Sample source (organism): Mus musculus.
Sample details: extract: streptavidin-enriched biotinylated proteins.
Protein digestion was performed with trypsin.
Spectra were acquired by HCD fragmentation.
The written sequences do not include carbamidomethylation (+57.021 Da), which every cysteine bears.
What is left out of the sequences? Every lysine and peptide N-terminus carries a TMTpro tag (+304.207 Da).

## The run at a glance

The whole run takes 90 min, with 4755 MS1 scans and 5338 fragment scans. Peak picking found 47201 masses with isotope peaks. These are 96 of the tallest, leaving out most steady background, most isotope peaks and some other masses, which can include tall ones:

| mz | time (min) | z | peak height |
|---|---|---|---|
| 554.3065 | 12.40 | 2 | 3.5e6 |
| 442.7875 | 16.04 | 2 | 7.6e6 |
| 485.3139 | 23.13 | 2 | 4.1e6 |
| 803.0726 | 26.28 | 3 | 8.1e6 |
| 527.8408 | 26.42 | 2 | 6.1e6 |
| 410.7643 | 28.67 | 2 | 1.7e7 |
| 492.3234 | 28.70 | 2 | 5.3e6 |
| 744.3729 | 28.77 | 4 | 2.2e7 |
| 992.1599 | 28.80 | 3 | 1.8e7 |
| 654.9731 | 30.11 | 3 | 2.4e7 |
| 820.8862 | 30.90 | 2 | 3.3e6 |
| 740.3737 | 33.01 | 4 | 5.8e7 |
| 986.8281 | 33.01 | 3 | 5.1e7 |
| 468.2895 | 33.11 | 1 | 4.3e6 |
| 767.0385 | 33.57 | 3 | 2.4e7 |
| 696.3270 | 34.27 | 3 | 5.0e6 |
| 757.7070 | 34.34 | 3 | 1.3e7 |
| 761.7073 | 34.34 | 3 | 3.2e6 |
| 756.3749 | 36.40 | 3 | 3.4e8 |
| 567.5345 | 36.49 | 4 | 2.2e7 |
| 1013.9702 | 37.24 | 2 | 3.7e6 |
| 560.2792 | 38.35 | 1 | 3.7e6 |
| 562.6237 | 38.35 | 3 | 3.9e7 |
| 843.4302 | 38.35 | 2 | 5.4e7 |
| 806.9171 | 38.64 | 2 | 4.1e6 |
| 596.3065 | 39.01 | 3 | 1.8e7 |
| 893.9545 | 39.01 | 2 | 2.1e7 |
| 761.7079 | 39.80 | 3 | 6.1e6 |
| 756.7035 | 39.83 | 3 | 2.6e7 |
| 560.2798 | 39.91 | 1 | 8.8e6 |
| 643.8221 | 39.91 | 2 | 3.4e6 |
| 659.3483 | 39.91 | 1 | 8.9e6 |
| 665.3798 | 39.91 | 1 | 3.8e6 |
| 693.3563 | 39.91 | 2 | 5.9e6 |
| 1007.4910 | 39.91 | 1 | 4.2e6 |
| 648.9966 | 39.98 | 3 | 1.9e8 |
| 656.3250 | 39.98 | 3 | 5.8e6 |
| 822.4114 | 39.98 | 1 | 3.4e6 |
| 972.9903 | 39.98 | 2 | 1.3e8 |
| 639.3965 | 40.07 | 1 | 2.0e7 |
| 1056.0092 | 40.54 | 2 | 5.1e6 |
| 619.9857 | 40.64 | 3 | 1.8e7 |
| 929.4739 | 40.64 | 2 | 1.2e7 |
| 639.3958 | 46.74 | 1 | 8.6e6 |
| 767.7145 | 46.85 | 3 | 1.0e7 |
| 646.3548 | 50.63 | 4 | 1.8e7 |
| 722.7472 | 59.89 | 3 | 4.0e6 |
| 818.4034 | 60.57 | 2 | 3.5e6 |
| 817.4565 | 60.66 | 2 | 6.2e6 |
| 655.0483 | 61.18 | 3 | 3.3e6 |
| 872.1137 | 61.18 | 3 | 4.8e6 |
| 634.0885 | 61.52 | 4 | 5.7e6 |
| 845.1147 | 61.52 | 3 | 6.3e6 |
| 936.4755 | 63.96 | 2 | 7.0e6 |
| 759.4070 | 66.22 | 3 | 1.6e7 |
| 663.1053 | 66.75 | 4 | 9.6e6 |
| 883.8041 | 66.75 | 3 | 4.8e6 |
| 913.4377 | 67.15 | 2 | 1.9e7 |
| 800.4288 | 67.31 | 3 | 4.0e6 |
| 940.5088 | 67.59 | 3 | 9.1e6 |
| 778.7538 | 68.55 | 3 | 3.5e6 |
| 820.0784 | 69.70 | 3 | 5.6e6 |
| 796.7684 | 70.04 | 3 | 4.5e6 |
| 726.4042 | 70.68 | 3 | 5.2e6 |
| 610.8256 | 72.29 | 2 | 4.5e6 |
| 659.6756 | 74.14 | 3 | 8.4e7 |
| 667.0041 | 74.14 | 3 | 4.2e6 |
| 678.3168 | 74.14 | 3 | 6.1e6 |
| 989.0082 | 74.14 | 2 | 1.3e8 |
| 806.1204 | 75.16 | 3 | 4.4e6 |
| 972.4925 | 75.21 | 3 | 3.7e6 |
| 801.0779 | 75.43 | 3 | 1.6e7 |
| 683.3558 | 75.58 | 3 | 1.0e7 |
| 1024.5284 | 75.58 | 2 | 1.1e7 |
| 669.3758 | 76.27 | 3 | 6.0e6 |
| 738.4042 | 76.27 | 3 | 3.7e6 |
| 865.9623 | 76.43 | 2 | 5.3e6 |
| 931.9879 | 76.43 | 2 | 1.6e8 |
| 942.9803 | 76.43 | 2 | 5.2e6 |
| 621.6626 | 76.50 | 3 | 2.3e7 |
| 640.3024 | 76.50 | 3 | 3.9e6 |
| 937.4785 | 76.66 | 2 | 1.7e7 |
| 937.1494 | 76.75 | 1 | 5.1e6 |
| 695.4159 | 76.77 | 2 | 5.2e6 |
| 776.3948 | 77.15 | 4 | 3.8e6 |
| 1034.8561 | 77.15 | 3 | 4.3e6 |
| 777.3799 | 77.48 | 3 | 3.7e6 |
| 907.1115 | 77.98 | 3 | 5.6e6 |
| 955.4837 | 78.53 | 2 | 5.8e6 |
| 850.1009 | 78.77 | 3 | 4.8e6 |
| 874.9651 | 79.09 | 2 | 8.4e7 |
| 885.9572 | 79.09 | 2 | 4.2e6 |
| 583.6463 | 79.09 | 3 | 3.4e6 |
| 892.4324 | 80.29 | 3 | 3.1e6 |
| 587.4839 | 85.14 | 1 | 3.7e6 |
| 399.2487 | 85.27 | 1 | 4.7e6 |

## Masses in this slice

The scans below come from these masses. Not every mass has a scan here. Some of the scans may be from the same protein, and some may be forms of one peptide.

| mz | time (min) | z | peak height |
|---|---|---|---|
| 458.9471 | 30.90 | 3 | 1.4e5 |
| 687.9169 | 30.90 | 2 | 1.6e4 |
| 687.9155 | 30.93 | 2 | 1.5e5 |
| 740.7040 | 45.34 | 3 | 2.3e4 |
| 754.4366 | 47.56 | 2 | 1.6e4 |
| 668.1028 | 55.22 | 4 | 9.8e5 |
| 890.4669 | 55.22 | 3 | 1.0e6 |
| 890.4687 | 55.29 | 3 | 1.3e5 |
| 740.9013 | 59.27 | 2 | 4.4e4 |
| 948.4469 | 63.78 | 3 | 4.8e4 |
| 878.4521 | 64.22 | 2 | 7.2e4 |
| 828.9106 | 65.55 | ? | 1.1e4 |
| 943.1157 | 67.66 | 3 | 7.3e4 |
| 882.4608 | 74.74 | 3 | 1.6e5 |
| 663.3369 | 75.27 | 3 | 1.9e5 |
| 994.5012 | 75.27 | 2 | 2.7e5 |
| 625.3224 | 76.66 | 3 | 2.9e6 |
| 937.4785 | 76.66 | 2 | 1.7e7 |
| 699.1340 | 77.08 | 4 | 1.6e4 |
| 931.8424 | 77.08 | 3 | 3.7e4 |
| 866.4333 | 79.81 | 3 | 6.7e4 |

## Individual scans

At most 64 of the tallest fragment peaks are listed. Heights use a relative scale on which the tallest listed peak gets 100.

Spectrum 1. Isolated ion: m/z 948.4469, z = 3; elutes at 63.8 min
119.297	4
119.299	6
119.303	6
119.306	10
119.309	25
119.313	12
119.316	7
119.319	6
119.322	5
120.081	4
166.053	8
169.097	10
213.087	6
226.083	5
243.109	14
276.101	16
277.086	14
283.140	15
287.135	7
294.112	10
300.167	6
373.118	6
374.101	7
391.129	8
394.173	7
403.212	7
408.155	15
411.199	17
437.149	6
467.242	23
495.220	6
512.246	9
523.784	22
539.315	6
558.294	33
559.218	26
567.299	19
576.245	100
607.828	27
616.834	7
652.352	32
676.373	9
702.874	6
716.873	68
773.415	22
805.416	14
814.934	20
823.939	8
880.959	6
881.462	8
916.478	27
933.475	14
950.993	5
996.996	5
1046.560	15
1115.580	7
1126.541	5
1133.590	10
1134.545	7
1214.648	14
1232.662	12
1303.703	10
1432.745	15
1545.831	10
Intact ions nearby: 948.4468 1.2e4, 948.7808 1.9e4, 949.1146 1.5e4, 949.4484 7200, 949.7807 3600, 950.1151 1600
Explained peaks: [(166.05, "y1"), (294.11, "y2"), (408.16, "y3"), (576.25, "y5"), (539.32, "b2"), (676.37, "b3"), (805.42, "b4"), (403.21, "b4++"), (933.48, "b5"), (467.24, "b5++"), (1046.56, "b6"), (523.78, "b6++"), (1133.59, "b7"), (567.30, "b7++"), (1232.66, "b8"), (616.83, "b8++"), (1303.70, "b9"), (652.35, "b9++"), (1432.75, "b10"), (716.87, "b10++"), (1545.83, "b11"), (773.42, "b11++"), (823.94, "b12++"), (880.96, "b13++"), (916.48, "b14++"), (1134.55, "b17++"), (276.10, "y2-H2O"), (277.09, "y2-NH3"), (391.13, "y3-NH3"), (512.25, "y5-CH4SO"), (559.22, "y5-NH3"), (1115.58, "b7-H2O"), (558.29, "b7-H2O++"), (1214.65, "b8-H2O"), (607.83, "b8-H2O++"), (814.93, "b12-H2O++"), (169.10, "int PA"), (243.11, "int NQ"), (283.14, "int PAN"), (287.14, "int TNA"), (411.20, "int PANQ"), (437.15, "int CFE"), (120.08, "imm(F)"), (881.46, "b13++ M+1")]
Best hit: AYHEQLSVAEITNACFEPANQM[Oxidation] [99%]

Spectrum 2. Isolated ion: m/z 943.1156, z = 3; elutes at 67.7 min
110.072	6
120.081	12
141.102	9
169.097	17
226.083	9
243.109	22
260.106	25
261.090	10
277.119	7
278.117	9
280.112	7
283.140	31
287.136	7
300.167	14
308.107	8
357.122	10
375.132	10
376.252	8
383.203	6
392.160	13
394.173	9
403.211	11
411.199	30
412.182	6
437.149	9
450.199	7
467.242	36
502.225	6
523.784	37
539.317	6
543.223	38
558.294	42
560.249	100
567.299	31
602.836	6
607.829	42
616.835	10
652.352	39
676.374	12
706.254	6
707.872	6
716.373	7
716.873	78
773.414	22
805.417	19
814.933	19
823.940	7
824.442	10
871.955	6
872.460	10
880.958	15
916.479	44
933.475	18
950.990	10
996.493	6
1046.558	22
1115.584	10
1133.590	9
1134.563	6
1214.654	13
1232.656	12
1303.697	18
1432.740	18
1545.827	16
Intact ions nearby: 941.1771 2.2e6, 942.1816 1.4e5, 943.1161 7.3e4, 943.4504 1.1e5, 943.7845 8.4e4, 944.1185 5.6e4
Against scan 1, the neutral mass is about 15.99 Da lighter. Recurring here: that scan's b9++, b10, b10++, b11, b11++, b12++, b13++ and b14++. Moved by the same mass: scan 1's y2 to 278.12, y3 to 392.16, y5 to 560.25.
Explained peaks: [(278.12, "y2"), (392.16, "y3"), (560.25, "y5"), (376.25, "b1"), (539.32, "b2"), (676.37, "b3"), (805.42, "b4"), (403.21, "b4++"), (933.48, "b5"), (467.24, "b5++"), (1046.56, "b6"), (523.78, "b6++"), (1133.59, "b7"), (567.30, "b7++"), (1232.66, "b8"), (616.84, "b8++"), (1303.70, "b9"), (652.35, "b9++"), (1432.74, "b10"), (716.87, "b10++"), (1545.83, "b11"), (773.41, "b11++"), (823.94, "b12++"), (880.96, "b13++"), (916.48, "b14++"), (996.49, "b15++"), (260.11, "y2-H2O"), (261.09, "y2-NH3"), (375.13, "y3-NH3"), (543.22, "y5-NH3"), (1115.58, "b7-H2O"), (558.29, "b7-H2O++"), (1214.65, "b8-H2O"), (607.83, "b8-H2O++"), (707.87, "b10-H2O++"), (814.93, "b12-H2O++"), (871.96, "b13-H2O++"), (141.10, "int PA-CO"), (169.10, "int PA"), (243.11, "int NQ"), (277.12, "int FE"), (280.11, "int CF-CO"), (283.14, "int PAN"), (287.14, "int TNA"), (308.11, "int CF"), (411.20, "int PANQ"), (412.18, "int EPAN"), (437.15, "int CFE"), (110.07, "imm(H)"), (120.08, "imm(F)"), (824.44, "b12++ M+1"), (872.46, "b13-H2O++ M+1")]
Best hit: AYHEQLSVAEITNACFEPANQM [99%]

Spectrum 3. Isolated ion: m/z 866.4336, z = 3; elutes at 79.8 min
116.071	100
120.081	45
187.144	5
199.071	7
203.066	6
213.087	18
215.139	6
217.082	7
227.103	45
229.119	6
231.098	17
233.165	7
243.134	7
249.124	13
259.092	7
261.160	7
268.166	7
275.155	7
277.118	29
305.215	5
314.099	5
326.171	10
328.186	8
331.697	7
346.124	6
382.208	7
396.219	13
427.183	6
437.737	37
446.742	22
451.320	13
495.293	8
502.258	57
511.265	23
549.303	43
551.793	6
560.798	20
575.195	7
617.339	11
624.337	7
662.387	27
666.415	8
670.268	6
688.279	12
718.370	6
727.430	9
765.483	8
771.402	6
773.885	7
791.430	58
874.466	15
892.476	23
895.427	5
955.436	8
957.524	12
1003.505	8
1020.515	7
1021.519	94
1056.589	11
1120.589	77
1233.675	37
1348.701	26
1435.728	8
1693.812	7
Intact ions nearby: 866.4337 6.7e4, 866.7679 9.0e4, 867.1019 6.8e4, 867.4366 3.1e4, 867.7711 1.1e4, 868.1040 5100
Explained peaks: [(116.07, "y1"), (549.30, "b2"), (662.39, "b3"), (791.43, "b4"), (892.48, "b5"), (1021.52, "b6"), (1120.59, "b7"), (1233.68, "b8"), (1348.70, "b9"), (1435.73, "b10"), (1693.81, "b12"), (227.10, "y2-H2O"), (727.43, "b4-CH4SO"), (874.47, "b5-H2O"), (957.52, "b6-CH4SO"), (1003.51, "b6-H2O"), (1056.59, "b7-CH4SO"), (187.14, "int TI-CO"), (199.07, "int SE-H2O"), (203.07, "int DS"), (213.09, "int ET-H2O"), (215.14, "int TI"), (217.08, "int SE"), (229.12, "int EV"), (231.10, "int ET"), (233.17, "int IF-CO"), (243.13, "int LE"), (249.12, "int FE-CO"), (259.09, "int EE"), (261.16, "int IF"), (277.12, "int FE"), (328.19, "int VLD"), (346.12, "int SEE"), (120.08, "imm(F)"), (305.22, "whole tag")]
Best hit: PM[Oxidation]LETEVLDSEEGGLATIFEP [98%]

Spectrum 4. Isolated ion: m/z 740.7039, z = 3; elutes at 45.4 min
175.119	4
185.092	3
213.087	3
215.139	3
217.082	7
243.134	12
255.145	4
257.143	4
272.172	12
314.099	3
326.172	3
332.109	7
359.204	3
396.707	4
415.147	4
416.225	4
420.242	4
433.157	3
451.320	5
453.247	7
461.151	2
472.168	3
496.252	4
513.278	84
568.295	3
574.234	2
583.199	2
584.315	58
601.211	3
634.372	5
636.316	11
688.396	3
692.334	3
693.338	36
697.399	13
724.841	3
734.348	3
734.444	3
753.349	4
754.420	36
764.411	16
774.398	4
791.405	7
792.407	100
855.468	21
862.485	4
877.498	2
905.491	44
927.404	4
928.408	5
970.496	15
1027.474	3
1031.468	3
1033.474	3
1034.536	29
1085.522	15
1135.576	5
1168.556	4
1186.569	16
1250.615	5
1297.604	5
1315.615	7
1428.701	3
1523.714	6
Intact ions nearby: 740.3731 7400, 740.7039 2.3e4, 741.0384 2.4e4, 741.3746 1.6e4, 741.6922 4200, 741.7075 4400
Explained peaks: [(175.12, "y1"), (272.17, "y2"), (359.20, "y3"), (416.23, "y4"), (513.28, "y5"), (257.14, "y5++"), (584.32, "y6"), (697.40, "y7"), (754.42, "y8"), (855.47, "y9"), (970.50, "y10"), (1085.52, "y11"), (1186.57, "y12"), (1315.62, "y13"), (1428.70, "y14"), (420.24, "b1"), (636.32, "b3"), (693.34, "b4"), (792.41, "b5"), (905.49, "b6"), (1034.54, "b7"), (1135.58, "b8"), (1250.62, "b9"), (1523.71, "b12"), (255.15, "y2-NH3"), (496.25, "y5-NH3"), (1168.56, "y12-H2O"), (1297.60, "y13-H2O"), (774.40, "b5-H2O"), (764.41, "a5"), (877.50, "a6"), (185.09, "int SP"), (215.14, "int LE-CO"), (217.08, "int TD"), (243.13, "int LE"), (314.10, "int TDD-H2O"), (332.11, "int TDD"), (433.16, "int TDDT"), (461.15, "int ETDD")]
Best hit: DTDGVLETDDTGIAPGSPR [99%]

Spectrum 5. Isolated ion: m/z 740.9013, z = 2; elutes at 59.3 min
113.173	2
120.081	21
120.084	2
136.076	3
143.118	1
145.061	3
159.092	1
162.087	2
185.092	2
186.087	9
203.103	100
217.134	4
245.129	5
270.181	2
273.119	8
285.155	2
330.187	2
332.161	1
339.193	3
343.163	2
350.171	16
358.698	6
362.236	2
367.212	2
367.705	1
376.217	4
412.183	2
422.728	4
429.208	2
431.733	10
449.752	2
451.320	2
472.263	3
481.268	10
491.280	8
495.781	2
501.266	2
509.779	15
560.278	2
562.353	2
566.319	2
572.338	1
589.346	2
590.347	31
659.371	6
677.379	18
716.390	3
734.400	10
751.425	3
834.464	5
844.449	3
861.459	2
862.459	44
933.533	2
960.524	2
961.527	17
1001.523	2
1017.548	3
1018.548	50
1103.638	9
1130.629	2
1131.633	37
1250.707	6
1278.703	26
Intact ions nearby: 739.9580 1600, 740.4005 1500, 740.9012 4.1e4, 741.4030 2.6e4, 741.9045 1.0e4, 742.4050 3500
Explained peaks: [(203.10, "y2"), (350.17, "y3"), (362.24, "b1"), (491.28, "b2"), (590.35, "b3"), (677.38, "b4"), (734.40, "b5"), (862.46, "b6"), (961.53, "b7"), (1018.55, "b8"), (1131.63, "b9"), (1278.70, "b10"), (185.09, "y2-H2O"), (332.16, "y3-H2O"), (572.34, "b3-H2O"), (659.37, "b4-H2O"), (716.39, "b5-H2O"), (844.45, "b6-H2O"), (1001.52, "b8-NH3"), (562.35, "a3"), (834.46, "a6"), (933.53, "a7"), (1103.64, "a9"), (1250.71, "a10"), (145.06, "int SG"), (186.09, "int GQ"), (217.13, "int FP-CO"), (245.13, "int FP"), (270.18, "int VGL"), (273.12, "int SGQ"), (285.16, "int GQV"), (120.08, "imm(F)")]
Best hit: GEVSGQVGLFPS [99%]

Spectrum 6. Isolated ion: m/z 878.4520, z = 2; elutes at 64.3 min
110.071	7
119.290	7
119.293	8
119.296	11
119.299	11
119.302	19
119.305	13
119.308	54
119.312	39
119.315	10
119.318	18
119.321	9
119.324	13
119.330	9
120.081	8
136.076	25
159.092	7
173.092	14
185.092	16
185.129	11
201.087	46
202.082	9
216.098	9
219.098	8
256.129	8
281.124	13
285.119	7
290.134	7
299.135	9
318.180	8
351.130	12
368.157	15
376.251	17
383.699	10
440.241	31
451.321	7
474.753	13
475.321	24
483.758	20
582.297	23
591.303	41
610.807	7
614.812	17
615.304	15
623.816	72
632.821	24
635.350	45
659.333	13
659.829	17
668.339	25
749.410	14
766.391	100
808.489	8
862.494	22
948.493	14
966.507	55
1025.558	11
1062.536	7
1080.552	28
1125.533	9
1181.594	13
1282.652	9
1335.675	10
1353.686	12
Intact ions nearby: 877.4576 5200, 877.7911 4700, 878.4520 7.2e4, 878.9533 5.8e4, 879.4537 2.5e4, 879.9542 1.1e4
Explained peaks: [(219.10, "y2"), (290.13, "y3"), (376.25, "b1"), (475.32, "b2"), (635.35, "b3"), (766.39, "b4"), (966.51, "b6"), (1080.55, "b7"), (1181.59, "b8"), (1282.65, "b9"), (1353.69, "b10"), (201.09, "y2-H2O"), (948.49, "b6-H2O"), (1062.54, "b7-H2O"), (1335.68, "b10-H2O")]
Best hit: AVCMLSNTTAIAEA [99%]

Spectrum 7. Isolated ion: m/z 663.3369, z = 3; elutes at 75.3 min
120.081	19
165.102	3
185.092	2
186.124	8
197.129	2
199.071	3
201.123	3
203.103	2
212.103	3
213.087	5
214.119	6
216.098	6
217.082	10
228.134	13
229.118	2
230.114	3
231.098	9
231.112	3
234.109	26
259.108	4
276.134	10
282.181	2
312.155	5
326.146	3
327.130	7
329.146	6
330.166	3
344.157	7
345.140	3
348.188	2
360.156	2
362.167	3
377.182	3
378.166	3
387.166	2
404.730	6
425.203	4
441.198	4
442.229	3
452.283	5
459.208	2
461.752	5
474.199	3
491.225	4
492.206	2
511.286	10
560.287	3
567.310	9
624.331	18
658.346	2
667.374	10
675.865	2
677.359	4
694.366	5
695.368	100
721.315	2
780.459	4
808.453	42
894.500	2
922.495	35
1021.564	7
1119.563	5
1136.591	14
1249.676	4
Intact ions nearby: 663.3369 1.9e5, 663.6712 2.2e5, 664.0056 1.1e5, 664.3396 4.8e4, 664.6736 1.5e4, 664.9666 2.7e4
Explained peaks: [(234.11, "y2"), (362.17, "y3"), (452.28, "b1"), (567.31, "b2"), (624.33, "b3"), (695.37, "b4"), (808.45, "b5"), (922.50, "b6"), (1021.56, "b7"), (1136.59, "b8"), (1249.68, "b9"), (216.10, "y2-H2O"), (217.08, "y2-NH3"), (344.16, "y3-H2O"), (345.14, "y3-NH3"), (491.23, "y4-H2O"), (492.21, "y4-NH3"), (721.32, "y6-H2O"), (677.36, "b4-H2O"), (1119.56, "b8-NH3"), (667.37, "a4"), (780.46, "a5"), (894.50, "a6"), (186.12, "int NV-CO"), (201.12, "int DL-CO"), (203.10, "int TE-CO"), (212.10, "int QT-H2O"), (213.09, "int TE-H2O"), (214.12, "int NV"), (228.13, "int LN"), (229.12, "int DL"), (230.11, "int QT"), (231.10, "int TE"), (276.13, "int FQ"), (312.16, "int DLT-H2O"), (329.15, "int NVD"), (330.17, "int DLT"), (360.16, "int TEF-H2O"), (377.18, "int FQT"), (378.17, "int TEF"), (442.23, "int LNVD"), (459.21, "int DLTE"), (120.08, "imm(F)")]
Best hit: FDGALNVDLTEFQTN [99%]

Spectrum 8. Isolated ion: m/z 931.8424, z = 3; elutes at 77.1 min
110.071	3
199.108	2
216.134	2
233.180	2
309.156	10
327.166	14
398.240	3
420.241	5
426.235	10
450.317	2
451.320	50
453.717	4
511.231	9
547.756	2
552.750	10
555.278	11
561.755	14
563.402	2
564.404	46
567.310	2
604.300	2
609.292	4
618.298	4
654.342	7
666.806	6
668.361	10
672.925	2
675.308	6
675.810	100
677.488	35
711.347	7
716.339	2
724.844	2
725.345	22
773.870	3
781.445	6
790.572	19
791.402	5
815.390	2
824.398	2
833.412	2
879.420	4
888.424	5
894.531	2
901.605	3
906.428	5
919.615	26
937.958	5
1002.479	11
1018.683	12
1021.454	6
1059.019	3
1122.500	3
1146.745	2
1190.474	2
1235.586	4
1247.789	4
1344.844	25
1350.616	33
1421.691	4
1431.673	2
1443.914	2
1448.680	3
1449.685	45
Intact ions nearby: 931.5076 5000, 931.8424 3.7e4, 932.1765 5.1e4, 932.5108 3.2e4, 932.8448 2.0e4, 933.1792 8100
Explained peaks: [(451.32, "y1"), (564.40, "y2"), (677.49, "y3"), (790.57, "y4"), (919.62, "y5"), (1018.68, "y6"), (1146.75, "y7"), (1247.79, "y8"), (1344.84, "y9"), (672.93, "y9++"), (1443.91, "y10"), (420.24, "b1"), (567.31, "b2"), (654.34, "b3"), (791.40, "b4"), (906.43, "b5"), (453.72, "b5++"), (1021.45, "b6"), (511.23, "b6++"), (1122.50, "b7"), (561.76, "b7++"), (1235.59, "b8"), (618.30, "b8++"), (1350.62, "b9"), (675.81, "b9++"), (1449.69, "b10"), (725.35, "b10++"), (773.87, "b11++"), (824.40, "b12++"), (888.42, "b13++"), (937.96, "b14++"), (1002.48, "b15++"), (1059.02, "b16++"), (901.61, "y5-H2O"), (552.75, "b7-H2O++"), (609.29, "b8-H2O++"), (666.81, "b9-H2O++"), (1431.67, "b10-H2O"), (716.34, "b10-H2O++"), (815.39, "b12-H2O++"), (879.42, "b13-H2O++"), (1421.69, "a10"), (199.11, "int PT"), (309.16, "int PTQ-H2O"), (327.17, "int PTQ"), (426.24, "int VPTQ"), (555.28, "int PTQVE"), (668.36, "int PTQVEL"), (110.07, "imm(H)")]
Best hit: DFSHDDTLDVPTQVELLIK [99%]

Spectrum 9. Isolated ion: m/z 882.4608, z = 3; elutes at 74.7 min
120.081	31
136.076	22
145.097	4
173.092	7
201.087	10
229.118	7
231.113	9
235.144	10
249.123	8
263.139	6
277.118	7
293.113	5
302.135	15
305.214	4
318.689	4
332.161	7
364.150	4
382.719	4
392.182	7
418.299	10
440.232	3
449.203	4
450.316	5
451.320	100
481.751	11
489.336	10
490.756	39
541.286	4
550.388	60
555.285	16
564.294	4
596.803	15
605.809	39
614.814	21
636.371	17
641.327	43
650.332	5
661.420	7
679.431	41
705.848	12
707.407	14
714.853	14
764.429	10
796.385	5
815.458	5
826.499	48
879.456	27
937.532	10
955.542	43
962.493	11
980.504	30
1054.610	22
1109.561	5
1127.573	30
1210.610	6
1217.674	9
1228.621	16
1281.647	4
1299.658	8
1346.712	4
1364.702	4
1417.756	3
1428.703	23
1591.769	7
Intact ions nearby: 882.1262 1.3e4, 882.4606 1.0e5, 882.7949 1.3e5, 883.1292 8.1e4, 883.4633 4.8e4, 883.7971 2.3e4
Explained peaks: [(451.32, "y1"), (550.39, "y2"), (679.43, "y3"), (826.50, "y4"), (955.54, "y5"), (1054.61, "y6"), (1217.67, "y7"), (1346.71, "y8"), (1417.76, "y9"), (418.30, "b1"), (489.34, "b2"), (636.37, "b3"), (707.41, "b4"), (764.43, "b5"), (879.46, "b6"), (980.50, "b7"), (1127.57, "b8"), (1228.62, "b9"), (1299.66, "b10"), (1428.70, "b11"), (1591.77, "b12"), (661.42, "y3-H2O"), (937.53, "y5-H2O"), (815.46, "b6-CH4SO"), (962.49, "b7-H2O"), (1109.56, "b8-H2O"), (1210.61, "b9-H2O"), (1281.65, "b10-H2O"), (1364.70, "b11-CH4SO"), (145.10, "int TA-CO"), (173.09, "int TA"), (201.09, "int AE"), (229.12, "int VE"), (231.11, "int TF-H2O"), (235.14, "int YV-CO"), (249.12, "int TF"), (263.14, "int YV"), (277.12, "int EF"), (293.11, "int EY"), (302.14, "int TAE"), (364.15, "int DTF"), (392.18, "int EYV"), (449.20, "int FTAE"), (120.08, "imm(F)"), (136.08, "imm(Y)"), (305.21, "whole tag")]
Best hit: LAM[Oxidation]AGDTFTAEYVEFEVK [99%]

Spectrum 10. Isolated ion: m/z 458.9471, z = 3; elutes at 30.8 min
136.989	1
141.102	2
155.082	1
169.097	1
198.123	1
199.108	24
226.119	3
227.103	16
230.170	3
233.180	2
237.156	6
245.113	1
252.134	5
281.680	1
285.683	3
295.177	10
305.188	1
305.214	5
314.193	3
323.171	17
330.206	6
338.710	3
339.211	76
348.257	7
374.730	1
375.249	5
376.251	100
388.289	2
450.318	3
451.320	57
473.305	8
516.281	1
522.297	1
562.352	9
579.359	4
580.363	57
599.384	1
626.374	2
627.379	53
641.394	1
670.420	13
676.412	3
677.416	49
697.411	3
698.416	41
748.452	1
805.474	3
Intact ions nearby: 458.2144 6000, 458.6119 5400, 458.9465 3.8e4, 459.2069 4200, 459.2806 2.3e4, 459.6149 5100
Explained peaks: [(451.32, "y1"), (580.36, "y2"), (677.42, "y3"), (339.21, "y3++"), (748.45, "y4"), (374.73, "y4++"), (805.47, "y5"), (376.25, "b1"), (473.31, "b2"), (627.38, "b4"), (698.42, "b5"), (562.35, "y2-H2O"), (281.68, "y2-H2O++"), (330.21, "y3-H2O++"), (348.26, "a1"), (599.38, "a4"), (670.42, "a5"), (141.10, "int AP-CO"), (155.08, "int PG"), (169.10, "int AP"), (199.11, "int PE-CO"), (226.12, "int PGA"), (227.10, "int PE"), (252.13, "int PPG"), (323.17, "int PPGA"), (305.21, "whole tag")]
Best hit: APPGAPEK [99%]

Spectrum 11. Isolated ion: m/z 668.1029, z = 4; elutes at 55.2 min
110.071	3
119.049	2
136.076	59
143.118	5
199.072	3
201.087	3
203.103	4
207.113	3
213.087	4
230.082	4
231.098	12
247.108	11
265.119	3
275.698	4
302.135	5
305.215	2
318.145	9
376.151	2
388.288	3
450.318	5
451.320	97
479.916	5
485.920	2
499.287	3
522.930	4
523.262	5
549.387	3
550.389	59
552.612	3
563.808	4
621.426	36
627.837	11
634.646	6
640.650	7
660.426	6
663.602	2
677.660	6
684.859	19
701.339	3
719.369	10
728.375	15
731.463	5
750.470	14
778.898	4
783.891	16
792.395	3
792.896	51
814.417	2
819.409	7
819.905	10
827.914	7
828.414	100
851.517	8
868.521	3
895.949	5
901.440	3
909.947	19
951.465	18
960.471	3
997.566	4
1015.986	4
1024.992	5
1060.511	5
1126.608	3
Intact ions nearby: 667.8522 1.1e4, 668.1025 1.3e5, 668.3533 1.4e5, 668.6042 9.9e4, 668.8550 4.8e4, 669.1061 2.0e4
Explained peaks: [(451.32, "y1"), (550.39, "y2"), (275.70, "y2++"), (621.43, "y3"), (750.47, "y4"), (851.52, "y5"), (901.44, "y13++"), (660.43, "b3"), (731.46, "b4"), (868.52, "b5"), (997.57, "b6"), (499.29, "b6++"), (1126.61, "b7"), (563.81, "b7++"), (627.84, "b8++"), (684.86, "b9++"), (728.38, "b10++"), (792.90, "b11++"), (828.41, "b12++"), (909.95, "b13++"), (960.47, "b14++"), (1024.99, "b15++"), (1060.51, "b16++"), (827.91, "y12-H2O++"), (719.37, "b10-H2O++"), (783.89, "b11-H2O++"), (819.41, "b12-H2O++"), (819.91, "b12-NH3++"), (951.47, "b14-H2O++"), (1015.99, "b15-H2O++"), (663.60, "precursor-H2O++++"), (201.09, "int EA"), (203.10, "int TE-CO"), (213.09, "int TE-H2O"), (231.10, "int TE"), (247.11, "int YT-H2O"), (265.12, "int YT"), (302.14, "int TEA"), (110.07, "imm(H)"), (136.08, "imm(Y)"), (305.22, "whole tag")]
Best hit: LLEAHEEQNSEAYTEAVK [99%]

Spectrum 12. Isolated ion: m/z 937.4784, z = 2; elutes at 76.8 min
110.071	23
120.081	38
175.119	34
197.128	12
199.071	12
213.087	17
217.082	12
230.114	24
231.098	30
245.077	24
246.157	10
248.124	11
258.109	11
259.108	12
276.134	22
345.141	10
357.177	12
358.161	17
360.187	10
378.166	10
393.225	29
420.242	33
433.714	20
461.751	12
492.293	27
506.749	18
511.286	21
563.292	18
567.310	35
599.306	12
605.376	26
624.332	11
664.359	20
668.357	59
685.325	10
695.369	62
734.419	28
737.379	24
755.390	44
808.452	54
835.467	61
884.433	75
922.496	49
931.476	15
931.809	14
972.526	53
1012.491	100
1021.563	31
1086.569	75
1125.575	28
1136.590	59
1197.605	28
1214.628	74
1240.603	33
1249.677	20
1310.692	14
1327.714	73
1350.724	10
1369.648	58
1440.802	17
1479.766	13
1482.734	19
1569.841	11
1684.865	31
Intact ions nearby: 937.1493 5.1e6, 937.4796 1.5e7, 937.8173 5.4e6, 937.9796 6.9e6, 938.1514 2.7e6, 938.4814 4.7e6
Compared with scan 7, the neutral mass is about 114.05 Da lighter. Recurring here: that scan's b2, b3, b4, b5, b6, b7, b8 and b9. Moved by the same mass: that scan's y3 to 248.12 (y2 here).
Explained peaks: [(248.12, "y2"), (567.31, "b2"), (624.33, "b3"), (695.37, "b4"), (808.45, "b5"), (922.50, "b6"), (1021.56, "b7"), (1136.59, "b8"), (1249.68, "b9"), (1350.72, "b10"), (1479.77, "b11"), (230.11, "y2-H2O"), (231.10, "y2-NH3"), (378.17, "y3-NH3"), (357.18, "int DGAL"), (120.08, "imm(F)")]
Best hit: FDGALNVDLTEFQT [99%]

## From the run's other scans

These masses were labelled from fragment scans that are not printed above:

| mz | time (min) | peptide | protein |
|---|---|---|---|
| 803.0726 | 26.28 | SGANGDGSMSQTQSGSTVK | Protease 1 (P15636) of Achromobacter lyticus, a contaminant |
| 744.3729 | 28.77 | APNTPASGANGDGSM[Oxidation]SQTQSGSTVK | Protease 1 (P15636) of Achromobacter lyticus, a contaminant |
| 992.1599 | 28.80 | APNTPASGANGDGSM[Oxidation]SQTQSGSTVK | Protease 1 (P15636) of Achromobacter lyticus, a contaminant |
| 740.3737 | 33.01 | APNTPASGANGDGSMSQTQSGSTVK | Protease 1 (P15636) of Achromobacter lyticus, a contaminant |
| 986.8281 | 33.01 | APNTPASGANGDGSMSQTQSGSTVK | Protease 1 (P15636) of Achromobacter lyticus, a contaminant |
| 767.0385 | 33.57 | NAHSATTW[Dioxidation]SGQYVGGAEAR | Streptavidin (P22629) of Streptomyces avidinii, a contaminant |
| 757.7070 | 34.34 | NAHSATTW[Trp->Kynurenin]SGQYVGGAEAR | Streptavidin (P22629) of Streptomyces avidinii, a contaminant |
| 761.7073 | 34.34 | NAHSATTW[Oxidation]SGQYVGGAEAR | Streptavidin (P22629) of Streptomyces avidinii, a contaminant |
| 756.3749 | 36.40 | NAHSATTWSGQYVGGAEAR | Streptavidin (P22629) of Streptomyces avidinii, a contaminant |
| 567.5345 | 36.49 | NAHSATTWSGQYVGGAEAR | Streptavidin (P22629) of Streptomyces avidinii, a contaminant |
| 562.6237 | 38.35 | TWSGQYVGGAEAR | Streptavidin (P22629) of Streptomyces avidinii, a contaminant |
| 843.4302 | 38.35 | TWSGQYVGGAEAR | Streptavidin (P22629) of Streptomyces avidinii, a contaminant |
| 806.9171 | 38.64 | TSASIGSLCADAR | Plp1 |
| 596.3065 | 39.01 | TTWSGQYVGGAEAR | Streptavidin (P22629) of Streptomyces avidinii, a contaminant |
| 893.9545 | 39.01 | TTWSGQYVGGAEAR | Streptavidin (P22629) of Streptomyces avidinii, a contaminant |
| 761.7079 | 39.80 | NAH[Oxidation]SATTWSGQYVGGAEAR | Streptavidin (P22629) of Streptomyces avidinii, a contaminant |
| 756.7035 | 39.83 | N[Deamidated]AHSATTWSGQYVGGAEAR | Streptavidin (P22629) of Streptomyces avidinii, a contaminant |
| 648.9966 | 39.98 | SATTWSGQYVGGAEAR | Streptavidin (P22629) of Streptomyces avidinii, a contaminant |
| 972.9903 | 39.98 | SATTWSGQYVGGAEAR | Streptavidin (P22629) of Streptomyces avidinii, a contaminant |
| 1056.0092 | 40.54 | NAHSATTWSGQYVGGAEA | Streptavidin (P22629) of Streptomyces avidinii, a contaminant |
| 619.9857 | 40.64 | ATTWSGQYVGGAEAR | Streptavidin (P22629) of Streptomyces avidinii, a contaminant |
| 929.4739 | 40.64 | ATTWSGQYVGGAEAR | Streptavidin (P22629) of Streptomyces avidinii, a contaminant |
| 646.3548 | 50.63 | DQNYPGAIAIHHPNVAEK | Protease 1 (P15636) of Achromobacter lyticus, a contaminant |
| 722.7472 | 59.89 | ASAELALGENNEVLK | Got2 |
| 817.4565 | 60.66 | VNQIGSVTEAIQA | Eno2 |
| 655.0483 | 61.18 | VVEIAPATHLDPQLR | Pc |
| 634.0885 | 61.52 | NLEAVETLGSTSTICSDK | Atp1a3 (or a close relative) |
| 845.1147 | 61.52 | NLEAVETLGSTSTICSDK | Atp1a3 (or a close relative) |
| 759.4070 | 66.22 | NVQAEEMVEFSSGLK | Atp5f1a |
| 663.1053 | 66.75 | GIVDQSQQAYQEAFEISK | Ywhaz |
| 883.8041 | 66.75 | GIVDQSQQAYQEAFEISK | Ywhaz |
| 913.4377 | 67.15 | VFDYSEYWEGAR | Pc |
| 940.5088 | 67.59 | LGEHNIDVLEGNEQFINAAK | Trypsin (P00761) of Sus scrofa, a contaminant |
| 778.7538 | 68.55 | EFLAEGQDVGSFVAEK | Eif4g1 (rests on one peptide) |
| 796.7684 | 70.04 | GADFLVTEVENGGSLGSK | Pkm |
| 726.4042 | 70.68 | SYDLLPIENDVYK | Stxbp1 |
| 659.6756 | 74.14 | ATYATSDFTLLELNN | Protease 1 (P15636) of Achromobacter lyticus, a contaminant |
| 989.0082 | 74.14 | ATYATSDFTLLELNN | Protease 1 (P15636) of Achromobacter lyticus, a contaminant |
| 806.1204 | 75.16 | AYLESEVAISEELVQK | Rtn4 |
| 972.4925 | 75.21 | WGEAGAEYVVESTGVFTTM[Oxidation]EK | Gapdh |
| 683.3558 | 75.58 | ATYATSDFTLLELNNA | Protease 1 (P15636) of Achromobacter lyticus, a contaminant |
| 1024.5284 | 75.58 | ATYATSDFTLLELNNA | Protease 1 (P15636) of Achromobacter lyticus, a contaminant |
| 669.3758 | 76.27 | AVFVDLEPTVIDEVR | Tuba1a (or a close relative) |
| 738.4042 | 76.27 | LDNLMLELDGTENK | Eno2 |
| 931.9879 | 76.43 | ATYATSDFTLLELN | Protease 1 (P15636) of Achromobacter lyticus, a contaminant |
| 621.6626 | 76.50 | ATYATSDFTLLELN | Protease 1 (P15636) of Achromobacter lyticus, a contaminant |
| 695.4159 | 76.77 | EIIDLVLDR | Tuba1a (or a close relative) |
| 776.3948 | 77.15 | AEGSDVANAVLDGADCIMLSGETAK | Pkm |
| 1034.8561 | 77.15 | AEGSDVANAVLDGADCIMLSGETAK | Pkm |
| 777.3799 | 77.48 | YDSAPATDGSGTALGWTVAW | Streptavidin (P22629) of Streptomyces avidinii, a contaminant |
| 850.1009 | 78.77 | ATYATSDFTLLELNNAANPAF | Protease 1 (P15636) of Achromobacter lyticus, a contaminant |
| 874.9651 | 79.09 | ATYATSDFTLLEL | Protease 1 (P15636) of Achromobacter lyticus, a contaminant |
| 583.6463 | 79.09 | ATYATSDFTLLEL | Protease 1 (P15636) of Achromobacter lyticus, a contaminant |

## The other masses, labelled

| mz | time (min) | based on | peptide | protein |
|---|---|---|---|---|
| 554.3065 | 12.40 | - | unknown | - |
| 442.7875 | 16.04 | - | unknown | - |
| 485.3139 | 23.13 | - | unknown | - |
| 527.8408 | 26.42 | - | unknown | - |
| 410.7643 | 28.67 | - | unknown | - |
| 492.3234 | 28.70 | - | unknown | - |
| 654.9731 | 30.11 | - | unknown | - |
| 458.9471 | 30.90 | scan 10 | APPGAPEK | Syp |
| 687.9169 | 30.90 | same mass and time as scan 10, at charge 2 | APPGAPEK | Syp |
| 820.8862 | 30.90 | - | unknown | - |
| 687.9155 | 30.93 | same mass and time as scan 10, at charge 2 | APPGAPEK | Syp |
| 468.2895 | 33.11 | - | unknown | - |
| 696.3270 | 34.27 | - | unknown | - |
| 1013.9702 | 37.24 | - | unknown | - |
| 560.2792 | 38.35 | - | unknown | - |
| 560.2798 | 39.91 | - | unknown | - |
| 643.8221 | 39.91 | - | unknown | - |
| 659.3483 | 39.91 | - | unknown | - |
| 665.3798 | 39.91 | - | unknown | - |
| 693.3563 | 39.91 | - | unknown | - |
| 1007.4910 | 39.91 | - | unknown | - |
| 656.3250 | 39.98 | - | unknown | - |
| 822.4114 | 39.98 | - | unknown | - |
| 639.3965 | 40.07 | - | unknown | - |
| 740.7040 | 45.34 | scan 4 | DTDGVLETDDTGIAPGSPR | Ptprz1 |
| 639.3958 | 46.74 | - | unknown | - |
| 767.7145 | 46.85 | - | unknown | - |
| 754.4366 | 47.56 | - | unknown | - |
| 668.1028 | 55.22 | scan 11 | LLEAHEEQNSEAYTEAVK | Napb |
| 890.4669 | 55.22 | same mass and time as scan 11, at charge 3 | LLEAHEEQNSEAYTEAVK | Napb |
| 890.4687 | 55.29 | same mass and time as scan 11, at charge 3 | LLEAHEEQNSEAYTEAVK | Napb |
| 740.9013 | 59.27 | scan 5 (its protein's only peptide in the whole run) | GEVSGQVGLFPS | Itsn1 (rests on one peptide) |
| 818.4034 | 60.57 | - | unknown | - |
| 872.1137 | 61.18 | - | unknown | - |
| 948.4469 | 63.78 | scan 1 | AYHEQLSVAEITNACFEPANQM[Oxidation] | Tuba1a (or a close relative) |
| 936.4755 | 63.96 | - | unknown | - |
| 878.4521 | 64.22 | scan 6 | AVCMLSNTTAIAEA | Tuba1a (or a close relative) |
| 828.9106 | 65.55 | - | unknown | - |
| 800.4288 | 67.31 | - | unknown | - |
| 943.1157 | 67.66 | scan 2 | AYHEQLSVAEITNACFEPANQM | Tuba1a (or a close relative) |
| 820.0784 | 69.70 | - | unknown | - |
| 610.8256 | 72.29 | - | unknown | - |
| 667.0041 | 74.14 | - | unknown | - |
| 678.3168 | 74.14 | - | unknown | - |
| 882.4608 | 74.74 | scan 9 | LAM[Oxidation]AGDTFTAEYVEFEVK | Mtor |
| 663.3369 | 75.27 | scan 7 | FDGALNVDLTEFQTN | Tuba1a (or a close relative) |
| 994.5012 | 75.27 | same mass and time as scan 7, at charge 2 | FDGALNVDLTEFQTN | Tuba1a (or a close relative) |
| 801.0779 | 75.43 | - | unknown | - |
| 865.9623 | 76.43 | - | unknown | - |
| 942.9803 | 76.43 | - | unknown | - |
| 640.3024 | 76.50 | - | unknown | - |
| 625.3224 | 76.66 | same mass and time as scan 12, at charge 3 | FDGALNVDLTEFQT | Tuba1a (or a close relative) |
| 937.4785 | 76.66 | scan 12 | FDGALNVDLTEFQT | Tuba1a (or a close relative) |
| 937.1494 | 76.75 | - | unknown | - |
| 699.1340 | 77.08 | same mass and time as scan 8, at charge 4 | DFSHDDTLDVPTQVELLIK | Mtor |
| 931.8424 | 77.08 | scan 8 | DFSHDDTLDVPTQVELLIK | Mtor |
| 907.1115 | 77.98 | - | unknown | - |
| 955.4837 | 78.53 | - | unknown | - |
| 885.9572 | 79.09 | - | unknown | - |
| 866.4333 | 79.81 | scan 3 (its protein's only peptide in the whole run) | PM[Oxidation]LETEVLDSEEGGLATIFEP | Xpo5 (rests on one peptide) |
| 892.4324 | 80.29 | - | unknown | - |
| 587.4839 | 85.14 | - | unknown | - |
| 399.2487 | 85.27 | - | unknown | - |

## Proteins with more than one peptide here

- Scans 1, 2, 6, 7 and 12: 4 peptides of Tubulin alpha-1A chain (Tuba1a, P68369). These scans cover residues 244-258, 281-302 and 374-387 of its 451 residues. Each could also come from a close relative.
- Scans 8 and 9: 2 peptides of Serine/threonine-protein kinase mTOR (Mtor, Q9JLN9). These scans cover residues 133-150 and 2512-2530 of its 2549 residues.